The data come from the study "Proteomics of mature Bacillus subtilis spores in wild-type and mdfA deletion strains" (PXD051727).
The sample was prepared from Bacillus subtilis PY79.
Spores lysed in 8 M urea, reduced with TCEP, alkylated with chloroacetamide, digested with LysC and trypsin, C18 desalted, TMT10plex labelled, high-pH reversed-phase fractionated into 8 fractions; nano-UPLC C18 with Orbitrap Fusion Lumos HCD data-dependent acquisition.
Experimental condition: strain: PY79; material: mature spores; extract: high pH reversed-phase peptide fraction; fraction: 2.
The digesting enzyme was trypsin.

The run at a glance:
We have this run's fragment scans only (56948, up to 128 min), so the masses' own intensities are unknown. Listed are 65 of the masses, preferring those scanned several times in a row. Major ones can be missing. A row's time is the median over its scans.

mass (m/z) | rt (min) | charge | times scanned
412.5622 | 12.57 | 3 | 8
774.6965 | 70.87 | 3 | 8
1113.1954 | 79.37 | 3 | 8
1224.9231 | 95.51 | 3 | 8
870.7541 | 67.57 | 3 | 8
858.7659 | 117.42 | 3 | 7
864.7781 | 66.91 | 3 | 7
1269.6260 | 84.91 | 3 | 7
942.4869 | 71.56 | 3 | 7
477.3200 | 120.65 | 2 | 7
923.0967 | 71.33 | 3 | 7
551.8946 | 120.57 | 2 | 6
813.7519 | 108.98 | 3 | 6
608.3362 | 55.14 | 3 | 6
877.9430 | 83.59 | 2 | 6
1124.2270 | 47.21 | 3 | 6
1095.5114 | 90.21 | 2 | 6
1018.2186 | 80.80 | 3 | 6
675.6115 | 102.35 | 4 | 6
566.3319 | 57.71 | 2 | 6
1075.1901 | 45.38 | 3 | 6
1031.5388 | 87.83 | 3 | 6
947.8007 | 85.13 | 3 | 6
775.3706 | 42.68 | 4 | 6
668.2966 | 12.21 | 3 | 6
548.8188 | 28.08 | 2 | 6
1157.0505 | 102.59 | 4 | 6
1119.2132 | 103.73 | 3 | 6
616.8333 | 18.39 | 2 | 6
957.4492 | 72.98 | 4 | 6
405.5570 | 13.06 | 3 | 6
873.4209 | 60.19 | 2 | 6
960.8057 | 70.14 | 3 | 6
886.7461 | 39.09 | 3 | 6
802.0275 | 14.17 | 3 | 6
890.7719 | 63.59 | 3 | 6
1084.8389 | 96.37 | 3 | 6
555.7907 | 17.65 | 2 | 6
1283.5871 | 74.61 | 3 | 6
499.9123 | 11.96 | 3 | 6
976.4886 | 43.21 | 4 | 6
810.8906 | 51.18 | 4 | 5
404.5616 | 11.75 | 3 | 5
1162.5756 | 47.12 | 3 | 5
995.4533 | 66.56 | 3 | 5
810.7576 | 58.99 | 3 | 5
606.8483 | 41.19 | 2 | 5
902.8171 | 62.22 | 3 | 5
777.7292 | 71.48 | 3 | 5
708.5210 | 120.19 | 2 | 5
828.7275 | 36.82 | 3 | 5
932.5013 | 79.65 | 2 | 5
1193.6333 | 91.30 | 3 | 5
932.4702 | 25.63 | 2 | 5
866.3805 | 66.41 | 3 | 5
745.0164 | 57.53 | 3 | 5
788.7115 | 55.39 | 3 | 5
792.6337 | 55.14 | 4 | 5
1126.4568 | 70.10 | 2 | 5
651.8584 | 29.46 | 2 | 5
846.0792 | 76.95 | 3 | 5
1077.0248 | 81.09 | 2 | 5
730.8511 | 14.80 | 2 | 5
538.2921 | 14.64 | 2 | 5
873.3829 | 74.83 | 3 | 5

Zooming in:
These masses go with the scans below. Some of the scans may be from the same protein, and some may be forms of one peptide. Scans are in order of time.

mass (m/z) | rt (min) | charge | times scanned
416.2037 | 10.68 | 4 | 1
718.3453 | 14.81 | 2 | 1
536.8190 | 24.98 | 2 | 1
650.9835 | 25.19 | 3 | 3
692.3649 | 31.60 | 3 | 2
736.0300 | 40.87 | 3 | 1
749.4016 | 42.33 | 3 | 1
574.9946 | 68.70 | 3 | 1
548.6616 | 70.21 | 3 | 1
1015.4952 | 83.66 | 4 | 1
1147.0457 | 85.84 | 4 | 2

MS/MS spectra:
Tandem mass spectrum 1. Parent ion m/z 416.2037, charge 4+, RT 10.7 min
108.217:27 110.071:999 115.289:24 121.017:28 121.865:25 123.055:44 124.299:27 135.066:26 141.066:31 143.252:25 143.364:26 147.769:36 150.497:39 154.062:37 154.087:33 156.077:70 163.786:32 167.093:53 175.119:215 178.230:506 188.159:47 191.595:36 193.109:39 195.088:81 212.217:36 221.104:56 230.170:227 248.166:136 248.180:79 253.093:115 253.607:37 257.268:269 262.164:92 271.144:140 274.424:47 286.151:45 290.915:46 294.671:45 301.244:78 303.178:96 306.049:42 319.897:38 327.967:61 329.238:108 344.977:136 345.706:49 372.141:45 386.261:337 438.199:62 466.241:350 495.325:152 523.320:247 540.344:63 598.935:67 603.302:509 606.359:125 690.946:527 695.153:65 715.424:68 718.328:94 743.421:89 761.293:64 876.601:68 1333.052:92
Annotation: imm H at 110.071, int GH-CO at 167.093, y1 at 175.119, int GH at 195.088, whole tag at 230.170, int HD at 253.093, b3^2+ at 262.164, y2-NH3 at 286.151, a1 at 301.244, y2 at 303.178, b1 at 329.238, b2 at 386.261, y3 at 466.241, a3 at 495.325, b3 at 523.320, y4 at 603.302, b4-CH4SO at 606.359, y5 at 718.328, b5-CH4SO at 743.421
Candidate sequences:
1) [+229.1629]-VGHM[+15.9949]HHDHYQR (prob. 99%)
Protein: Uncharacterized protein YuzM (yuzM, C0H3R1)

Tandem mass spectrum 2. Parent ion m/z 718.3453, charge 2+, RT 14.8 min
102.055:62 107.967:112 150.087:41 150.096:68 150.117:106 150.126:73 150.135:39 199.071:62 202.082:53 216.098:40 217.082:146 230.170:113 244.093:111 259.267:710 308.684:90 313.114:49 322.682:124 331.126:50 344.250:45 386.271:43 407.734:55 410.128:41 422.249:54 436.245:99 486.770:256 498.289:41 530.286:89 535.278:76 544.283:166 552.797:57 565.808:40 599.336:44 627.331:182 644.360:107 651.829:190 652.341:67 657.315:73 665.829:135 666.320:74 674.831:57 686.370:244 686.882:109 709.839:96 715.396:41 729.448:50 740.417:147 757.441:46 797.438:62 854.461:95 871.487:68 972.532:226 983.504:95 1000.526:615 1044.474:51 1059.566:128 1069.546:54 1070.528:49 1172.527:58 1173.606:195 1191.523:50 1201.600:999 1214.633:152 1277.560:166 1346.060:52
Annotation: imm E at 102.055, int SN at 202.082, int NE-CO at 216.098, y2-H2O at 217.082, whole tag at 230.170, int NE at 244.093, y3-H2O at 331.126, b1 at 386.271, b5^2+ at 407.734, b6^2+ at 436.245, b2-NH3 at 498.289, b8-H2O^2+ at 535.278, b8^2+ at 544.283, b3-NH3 at 627.331, b3 at 644.360, b10-NH3^2+ at 657.315, b10^2+ at 665.829, prec-NH3^2+ at 709.839, a4 at 729.448, b4-NH3 at 740.417, b4 at 757.441, b5-NH3 at 797.438, b6-NH3 at 854.461, b6 at 871.487, a7 at 972.532, b7-NH3 at 983.504, b7 at 1000.526, b8-H2O at 1069.546, b8-NH3 at 1070.528, a9 at 1173.606, b9 at 1201.600
Candidate sequences:
1) [+229.1629]-REEIGGESNES (prob. 99%)
Protein: Large ribosomal subunit protein uL16 (rplP, P14577)

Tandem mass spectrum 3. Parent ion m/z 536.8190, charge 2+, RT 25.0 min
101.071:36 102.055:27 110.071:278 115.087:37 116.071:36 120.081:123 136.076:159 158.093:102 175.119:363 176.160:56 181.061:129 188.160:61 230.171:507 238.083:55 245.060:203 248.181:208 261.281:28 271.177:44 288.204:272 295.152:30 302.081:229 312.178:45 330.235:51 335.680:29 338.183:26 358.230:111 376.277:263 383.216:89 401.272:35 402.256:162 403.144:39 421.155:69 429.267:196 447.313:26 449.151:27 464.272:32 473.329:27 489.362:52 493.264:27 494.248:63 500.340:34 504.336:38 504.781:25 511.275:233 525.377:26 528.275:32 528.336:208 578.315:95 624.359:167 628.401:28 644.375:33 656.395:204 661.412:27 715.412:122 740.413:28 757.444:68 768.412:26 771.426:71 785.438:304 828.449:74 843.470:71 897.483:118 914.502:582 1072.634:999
Annotation: imm Q at 101.071, imm E at 102.055, y1-NH3 at 158.093, y1 at 175.119, whole tag at 230.171, y2-NH3 at 271.177, y2 at 288.204, a1 at 330.235, b1 at 358.230, a2 at 401.272, b2 at 429.267, a3 at 500.340, y4-NH3 at 528.275, b3 at 528.336, a4 at 628.401, y5 at 644.375, b4 at 656.395, y6 at 715.412, a5 at 757.444, b5-NH3 at 768.412, b5 at 785.438, prec at 1072.634
Candidate sequences:
1) [+229.1629]-QAVQELR (prob. 99%)
Protein: N5-carboxyaminoimidazole ribonucleotide synthase (purK, P12045)

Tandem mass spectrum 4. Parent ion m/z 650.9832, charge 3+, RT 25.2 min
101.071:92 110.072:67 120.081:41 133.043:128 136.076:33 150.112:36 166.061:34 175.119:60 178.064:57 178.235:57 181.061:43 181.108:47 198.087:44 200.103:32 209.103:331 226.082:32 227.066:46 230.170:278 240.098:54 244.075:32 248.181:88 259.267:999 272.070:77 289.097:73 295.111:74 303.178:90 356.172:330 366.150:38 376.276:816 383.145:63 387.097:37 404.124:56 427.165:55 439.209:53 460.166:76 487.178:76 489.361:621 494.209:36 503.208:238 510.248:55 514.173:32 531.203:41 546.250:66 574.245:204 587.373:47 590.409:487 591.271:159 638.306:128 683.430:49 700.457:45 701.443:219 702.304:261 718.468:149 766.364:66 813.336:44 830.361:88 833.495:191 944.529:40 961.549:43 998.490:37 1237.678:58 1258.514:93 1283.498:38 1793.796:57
Annotation: imm Q at 101.071, imm H at 110.072, imm F at 120.081, imm C(cam) at 133.043, a2 at 181.108, int AQ at 200.103, b2 at 209.103, whole tag at 230.170, int QC[+57.0215] at 289.097, int FM[+15.9949] at 295.111, b3 at 356.172, int FM[+15.9949]A at 366.150, y1 at 376.276, int C[+57.0215]QD at 404.124, b4-CH4SO at 439.209, y2 at 489.361, int FM[+15.9949]AQ at 494.209, b4 at 503.208, b5-CH4SO at 510.248, a5 at 546.250, b5 at 574.245, y3 at 590.409, b6-CH4SO at 638.306, y4-H2O at 700.457, y4-NH3 at 701.443, b6 at 702.304, y4 at 718.468, b7-CH4SO at 766.364, b7-NH3 at 813.336, b7 at 830.361, y5 at 833.495, y6-NH3 at 944.529, y6 at 961.549
Candidate sequences:
1) AHFM[+15.9949]AQQC[+57.0215]QDQTLK[+229.1629] (prob. 99%)
Protein: Uncharacterized protein YuzM (yuzM, C0H3R1)

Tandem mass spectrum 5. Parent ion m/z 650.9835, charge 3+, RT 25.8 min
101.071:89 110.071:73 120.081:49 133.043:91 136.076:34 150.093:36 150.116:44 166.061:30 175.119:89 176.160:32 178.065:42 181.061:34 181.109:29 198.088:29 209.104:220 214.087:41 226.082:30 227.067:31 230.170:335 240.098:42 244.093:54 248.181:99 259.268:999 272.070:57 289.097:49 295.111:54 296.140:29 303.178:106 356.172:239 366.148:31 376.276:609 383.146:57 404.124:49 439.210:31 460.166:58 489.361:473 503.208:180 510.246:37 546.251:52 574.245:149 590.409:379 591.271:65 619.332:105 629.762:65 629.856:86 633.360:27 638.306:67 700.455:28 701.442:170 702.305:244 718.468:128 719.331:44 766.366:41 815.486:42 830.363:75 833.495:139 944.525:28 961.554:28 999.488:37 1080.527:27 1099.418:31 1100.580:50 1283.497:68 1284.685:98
Same precursor as scan 4. The peaks in common include scan 4's b6, b7, y1, y2, y3, y4, y5 and y6.
Annotation: imm Q at 101.071, imm H at 110.071, imm F at 120.081, imm C(cam) at 133.043, a2 at 181.109, b2 at 209.104, whole tag at 230.170, int QD at 244.093, int QC[+57.0215] at 289.097, int FM[+15.9949] at 295.111, b3 at 356.172, int FM[+15.9949]A at 366.148, y1 at 376.276, int C[+57.0215]QD at 404.124, b4-CH4SO at 439.210, y2 at 489.361, b4 at 503.208, b5-CH4SO at 510.246, a5 at 546.251, b5 at 574.245, y3 at 590.409, b6-CH4SO at 638.306, y4-H2O at 700.455, y4-NH3 at 701.442, b6 at 702.305, y4 at 718.468, b7-CH4SO at 766.366, y5-H2O at 815.486, b7 at 830.363, y5 at 833.495, y6-NH3 at 944.525, y6 at 961.554
Candidate sequences:
1) AHFM[+15.9949]AQQC[+57.0215]QDQTLK[+229.1629] (prob. 99%)
Protein: Uncharacterized protein YuzM (yuzM, C0H3R1)

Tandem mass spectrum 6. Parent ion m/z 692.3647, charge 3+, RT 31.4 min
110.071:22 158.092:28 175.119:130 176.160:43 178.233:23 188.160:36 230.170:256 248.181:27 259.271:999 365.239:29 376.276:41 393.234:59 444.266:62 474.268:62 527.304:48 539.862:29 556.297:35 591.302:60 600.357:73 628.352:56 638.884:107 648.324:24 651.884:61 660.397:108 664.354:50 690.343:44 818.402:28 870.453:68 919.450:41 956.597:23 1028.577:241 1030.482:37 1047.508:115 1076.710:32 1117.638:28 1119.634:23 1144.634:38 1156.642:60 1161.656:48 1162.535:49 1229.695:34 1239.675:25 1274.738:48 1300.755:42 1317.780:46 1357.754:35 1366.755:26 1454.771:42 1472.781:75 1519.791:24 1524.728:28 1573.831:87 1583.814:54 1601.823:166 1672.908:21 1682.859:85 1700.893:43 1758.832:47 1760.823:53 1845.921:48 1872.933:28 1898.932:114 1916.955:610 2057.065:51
Annotation: y1-NH3 at 158.092, y1 at 175.119, whole tag at 230.170, a1 at 365.239, b1 at 393.234, y4 at 474.268, b2 at 556.297, y6 at 690.343, y7 at 818.402, y8 at 919.450, b4 at 1028.577, y9-NH3 at 1030.482, y9 at 1047.508, b5 at 1156.642, y10 at 1162.535, b6-H2O at 1239.675, b8-H2O at 1454.771, b8 at 1472.781, y11 at 1519.791, a9 at 1573.831, b9-H2O at 1583.814, b9 at 1601.823, a10 at 1672.908, y12 at 1682.859, b10 at 1700.893
Candidate sequences:
1) [+229.1629]-YYK[+229.1629]DQTQSEVAER (prob. 99%)
Protein: RNA polymerase sigma-F factor (sigF, P07860)

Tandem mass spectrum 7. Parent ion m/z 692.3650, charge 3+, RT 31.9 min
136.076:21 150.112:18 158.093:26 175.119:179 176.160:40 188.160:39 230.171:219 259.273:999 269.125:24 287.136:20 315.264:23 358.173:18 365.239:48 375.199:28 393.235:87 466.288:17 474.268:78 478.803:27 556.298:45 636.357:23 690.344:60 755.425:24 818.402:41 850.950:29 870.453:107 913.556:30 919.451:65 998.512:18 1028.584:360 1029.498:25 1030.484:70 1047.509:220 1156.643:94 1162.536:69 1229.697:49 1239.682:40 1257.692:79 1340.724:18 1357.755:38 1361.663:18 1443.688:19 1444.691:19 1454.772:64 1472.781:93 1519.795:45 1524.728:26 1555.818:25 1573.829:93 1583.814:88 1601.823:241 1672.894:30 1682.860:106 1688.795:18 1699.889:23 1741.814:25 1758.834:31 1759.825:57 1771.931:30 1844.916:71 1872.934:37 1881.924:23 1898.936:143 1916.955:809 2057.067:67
Same precursor as scan 6. The peaks in common include scan 6's y4, y6, y7, y8, y9, y10, y11 and y12.
Annotation: imm Y at 136.076, y1-NH3 at 158.093, y1 at 175.119, whole tag at 230.171, y2-NH3 at 287.136, y3-NH3 at 358.173, a1 at 365.239, y3 at 375.199, b1 at 393.235, y4 at 474.268, b2 at 556.298, int YK[+229.1629]D at 636.357, y6 at 690.344, y7 at 818.402, b10^2+ at 850.950, b3 at 913.556, y8 at 919.451, b4 at 1028.584, y9-H2O at 1029.498, y9-NH3 at 1030.484, y9 at 1047.509, b5 at 1156.643, y10 at 1162.536, a6 at 1229.697, b6-H2O at 1239.682, b6 at 1257.692, b8-H2O at 1454.772, b8 at 1472.781, y11 at 1519.795, a9 at 1573.829, b9-H2O at 1583.814, b9 at 1601.823, y12 at 1682.860, b11 at 1771.931
Candidate sequences:
1) [+229.1629]-YYK[+229.1629]DQTQSEVAER (prob. 99%)
Protein: RNA polymerase sigma-F factor (sigF, P07860)

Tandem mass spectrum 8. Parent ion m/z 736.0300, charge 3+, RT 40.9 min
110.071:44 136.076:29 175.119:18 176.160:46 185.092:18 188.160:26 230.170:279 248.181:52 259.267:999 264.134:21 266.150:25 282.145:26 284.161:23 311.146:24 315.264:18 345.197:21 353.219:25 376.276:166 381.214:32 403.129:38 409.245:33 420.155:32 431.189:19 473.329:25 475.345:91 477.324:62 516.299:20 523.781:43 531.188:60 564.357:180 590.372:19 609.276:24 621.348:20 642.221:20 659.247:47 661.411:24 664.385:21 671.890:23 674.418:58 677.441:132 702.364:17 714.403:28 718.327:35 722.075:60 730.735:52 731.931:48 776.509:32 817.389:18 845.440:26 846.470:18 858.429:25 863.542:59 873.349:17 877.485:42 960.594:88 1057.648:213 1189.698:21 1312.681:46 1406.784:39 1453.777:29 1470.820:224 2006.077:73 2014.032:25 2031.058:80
Annotation: whole tag at 230.170, int PPS-H2O at 264.134, int PSV-H2O at 266.150, int PPS at 282.145, int PSV at 284.161, y1 at 376.276, int PPSV at 381.214, b3 at 403.129, y2 at 477.324, b4 at 531.188, y3 at 564.357, b5-NH3 at 642.221, b5 at 659.247, y4 at 677.441, y5 at 776.509, y6 at 863.542, y7 at 960.594, y8 at 1057.648
Candidate sequences:
1) [+42.0106]-MDNQQQSQM[+15.9949]PPSVISTK[+229.1629] (prob. 99%)
Protein: Uncharacterized protein YuzM (yuzM, C0H3R1)

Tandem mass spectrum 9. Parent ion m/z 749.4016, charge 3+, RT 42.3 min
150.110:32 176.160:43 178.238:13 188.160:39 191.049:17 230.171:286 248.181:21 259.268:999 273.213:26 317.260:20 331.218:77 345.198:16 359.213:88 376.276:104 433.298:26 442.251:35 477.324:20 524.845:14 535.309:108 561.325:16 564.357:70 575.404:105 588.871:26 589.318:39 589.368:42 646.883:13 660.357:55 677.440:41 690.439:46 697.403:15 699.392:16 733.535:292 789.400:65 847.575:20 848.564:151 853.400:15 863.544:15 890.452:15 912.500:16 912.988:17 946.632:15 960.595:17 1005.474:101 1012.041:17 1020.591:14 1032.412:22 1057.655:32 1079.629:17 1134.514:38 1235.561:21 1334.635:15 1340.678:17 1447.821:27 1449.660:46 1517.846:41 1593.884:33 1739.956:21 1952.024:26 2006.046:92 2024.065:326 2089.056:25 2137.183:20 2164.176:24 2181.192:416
Relative to scan 8, this peptide measures about 40.11 Da heavier. Shared peaks include scan 8's y1, y2, y3, y4, y6, y7 and y8.
Annotation: whole tag at 230.171, b1 at 345.198, y1 at 376.276, y2 at 477.324, y3 at 564.357, y4 at 677.440, y6 at 863.544, y7 at 960.595, y8 at 1057.655
Candidate sequences:
1) [+229.1629]-DNQQQSQMPPSVISTK[+229.1629] (prob. 90%)
Protein: Uncharacterized protein YuzM (yuzM, C0H3R1)

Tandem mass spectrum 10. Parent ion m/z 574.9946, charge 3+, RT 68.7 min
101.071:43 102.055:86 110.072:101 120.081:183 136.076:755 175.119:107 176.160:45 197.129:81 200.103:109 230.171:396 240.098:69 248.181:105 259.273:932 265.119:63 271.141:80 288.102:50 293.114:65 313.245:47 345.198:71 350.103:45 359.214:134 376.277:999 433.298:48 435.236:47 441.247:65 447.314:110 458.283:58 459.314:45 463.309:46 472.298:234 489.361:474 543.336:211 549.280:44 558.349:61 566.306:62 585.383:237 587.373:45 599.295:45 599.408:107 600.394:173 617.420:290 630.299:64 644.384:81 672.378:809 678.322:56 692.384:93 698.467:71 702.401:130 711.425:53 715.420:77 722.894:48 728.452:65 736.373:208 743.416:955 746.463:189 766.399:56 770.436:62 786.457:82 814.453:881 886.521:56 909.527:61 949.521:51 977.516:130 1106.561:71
Annotation: imm Q at 101.071, imm E at 102.055, imm Y at 136.076, whole tag at 230.171, int YE-CO at 265.119, int YE at 293.114, b1 at 359.214, y1 at 376.277, b2 at 472.298, y2 at 489.361, b3 at 543.336, y3-H2O at 599.408, y3-NH3 at 600.394, y3 at 617.420, a4 at 644.384, b4 at 672.378, a5 at 715.420, y4-H2O at 728.452, b5 at 743.416, y4 at 746.463, a6 at 786.457, b6 at 814.453, y5 at 909.527, a7 at 949.521, b7 at 977.516, b8 at 1106.561
Candidate sequences:
1) [+229.1629]-ELAEAAYEQLK[+229.1629] (prob. 99%)
Protein: Uncharacterized aminotransferase YhxA (yhxA, P33189)

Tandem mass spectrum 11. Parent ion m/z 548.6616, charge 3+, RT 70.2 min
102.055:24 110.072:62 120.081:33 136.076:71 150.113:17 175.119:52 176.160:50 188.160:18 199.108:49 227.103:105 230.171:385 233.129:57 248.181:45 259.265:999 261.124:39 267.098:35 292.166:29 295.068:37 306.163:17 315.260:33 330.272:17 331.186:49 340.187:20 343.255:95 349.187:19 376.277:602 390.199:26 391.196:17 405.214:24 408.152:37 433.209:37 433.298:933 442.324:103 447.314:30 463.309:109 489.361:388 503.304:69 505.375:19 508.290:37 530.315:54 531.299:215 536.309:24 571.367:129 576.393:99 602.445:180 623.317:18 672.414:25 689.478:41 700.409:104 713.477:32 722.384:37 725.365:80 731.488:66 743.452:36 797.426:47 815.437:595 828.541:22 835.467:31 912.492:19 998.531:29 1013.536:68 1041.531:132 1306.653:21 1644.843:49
Annotation: imm E at 102.055, whole tag at 230.171, a1 at 315.260, int PEL at 340.187, b1 at 343.255, y1 at 376.277, b2 at 442.324, y2 at 489.361, b3 at 571.367, y3 at 602.445, a4 at 672.414, b4 at 700.409, y4-H2O at 713.477, y4 at 731.488, b5-H2O at 797.426, b5 at 815.437, y5 at 828.541, b6 at 912.492, a7 at 1013.536, b7 at 1041.531
Candidate sequences:
1) [+229.1629]-LVEEDPELLK[+229.1629] picked at isotope +1 (prob. 99%)
Protein: N5-carboxyaminoimidazole ribonucleotide synthase (purK, P12045)

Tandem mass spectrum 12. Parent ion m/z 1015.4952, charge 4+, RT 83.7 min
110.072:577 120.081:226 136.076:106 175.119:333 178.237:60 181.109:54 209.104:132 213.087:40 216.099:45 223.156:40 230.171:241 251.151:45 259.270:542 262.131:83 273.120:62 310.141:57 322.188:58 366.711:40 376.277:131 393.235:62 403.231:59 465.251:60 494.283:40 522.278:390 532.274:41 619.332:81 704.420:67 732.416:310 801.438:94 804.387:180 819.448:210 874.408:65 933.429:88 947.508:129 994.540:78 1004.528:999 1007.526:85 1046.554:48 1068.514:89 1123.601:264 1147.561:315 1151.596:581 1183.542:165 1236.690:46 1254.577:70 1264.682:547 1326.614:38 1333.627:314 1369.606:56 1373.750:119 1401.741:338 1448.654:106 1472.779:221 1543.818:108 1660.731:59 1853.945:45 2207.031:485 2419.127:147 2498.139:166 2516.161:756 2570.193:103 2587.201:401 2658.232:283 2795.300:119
Annotation: imm H at 110.072, imm F at 120.081, imm Y at 136.076, y1 at 175.119, int HA-CO at 181.109, int HA at 209.104, int PD at 213.087, int SQ at 216.099, int LH-CO at 223.156, whole tag at 230.171, int LH at 251.151, y2-NH3 at 273.120, int PPD at 310.141, int LHA at 322.188, b1 at 393.235, y3 at 403.231, a2 at 494.283, b2 at 522.278, y4 at 532.274, b3 at 619.332, a4 at 704.420, b4 at 732.416, b5-H2O at 801.438, y7 at 804.387, b5 at 819.448, y8 at 933.429, b6 at 947.508, b7 at 1004.528, a8 at 1123.601, y10 at 1147.561, b8 at 1151.596, a9 at 1236.690, b9 at 1264.682, y12 at 1333.627, a10 at 1373.750, b10 at 1401.741, y13 at 1448.654, b11 at 1472.779, b12 at 1543.818, y15 at 1660.731, y19 at 2207.031, y21 at 2419.127, y22-H2O at 2498.139, y22 at 2516.161, y23-NH3 at 2570.193, y23 at 2587.201, y24 at 2658.232, y25 at 2795.300
Candidate sequences:
1) [+229.1629]-YEPLSQGFLHAAPPDIYRNPDDADTLESANEIDR (prob. 99%)
Protein: Uncharacterized aminotransferase YhxA (yhxA, P33189)

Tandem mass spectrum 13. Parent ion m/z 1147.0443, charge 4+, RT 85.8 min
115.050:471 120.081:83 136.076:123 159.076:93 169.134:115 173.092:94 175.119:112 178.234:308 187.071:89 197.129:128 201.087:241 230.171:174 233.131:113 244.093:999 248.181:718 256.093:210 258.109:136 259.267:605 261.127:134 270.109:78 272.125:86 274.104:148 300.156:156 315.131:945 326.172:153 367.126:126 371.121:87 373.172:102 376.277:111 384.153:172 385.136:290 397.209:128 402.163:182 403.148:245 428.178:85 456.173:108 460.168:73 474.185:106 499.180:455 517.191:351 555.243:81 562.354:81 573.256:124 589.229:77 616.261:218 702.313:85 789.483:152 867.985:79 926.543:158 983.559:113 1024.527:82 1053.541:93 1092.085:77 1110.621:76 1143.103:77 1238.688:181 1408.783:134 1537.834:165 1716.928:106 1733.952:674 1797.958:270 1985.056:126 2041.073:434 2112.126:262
Annotation: no assignments
Candidate sequences: none found

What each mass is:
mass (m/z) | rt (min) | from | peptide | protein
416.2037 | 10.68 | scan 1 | [+229.1629]-VGHM[+15.9949]HHDHYQR | yuzM
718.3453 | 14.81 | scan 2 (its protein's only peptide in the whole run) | [+229.1629]-REEIGGESNES | rplP (rests on one peptide)
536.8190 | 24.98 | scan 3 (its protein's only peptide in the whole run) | [+229.1629]-QAVQELR | purK (rests on one peptide)
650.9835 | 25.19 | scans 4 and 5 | AHFM[+15.9949]AQQC[+57.0215]QDQTLK[+229.1629] | yuzM
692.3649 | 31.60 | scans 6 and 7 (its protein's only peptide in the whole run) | [+229.1629]-YYK[+229.1629]DQTQSEVAER | sigF (rests on one peptide)
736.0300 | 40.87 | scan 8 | [+42.0106]-MDNQQQSQM[+15.9949]PPSVISTK[+229.1629] | yuzM
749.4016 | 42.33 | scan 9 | [+229.1629]-DNQQQSQMPPSVISTK[+229.1629] | yuzM
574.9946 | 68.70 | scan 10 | [+229.1629]-ELAEAAYEQLK[+229.1629] | yhxA
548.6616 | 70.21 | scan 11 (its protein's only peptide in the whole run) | [+229.1629]-LVEEDPELLK[+229.1629] picked at isotope +1 | purK (rests on one peptide)
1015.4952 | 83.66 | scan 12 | [+229.1629]-YEPLSQGFLHAAPPDIYRNPDDADTLESANEIDR | yhxA
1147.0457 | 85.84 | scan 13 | not assigned | -

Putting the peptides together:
- Scans 1, 4, 5, 8 and 9: 4 peptides of Uncharacterized protein YuzM (yuzM, C0H3R1). These scans cover residues 1-17, 36-49 and 55-65 of its 81 residues.
- Scans 3 and 11: 2 peptides of N5-carboxyaminoimidazole ribonucleotide synthase (purK, P12045). These scans cover residues 136-142 and 323-332 of its 380 residues.
- Scans 10 and 12: 2 peptides of Uncharacterized aminotransferase YhxA (yhxA, P33189). These scans cover residues 72-82 and 172-205 of its 450 residues.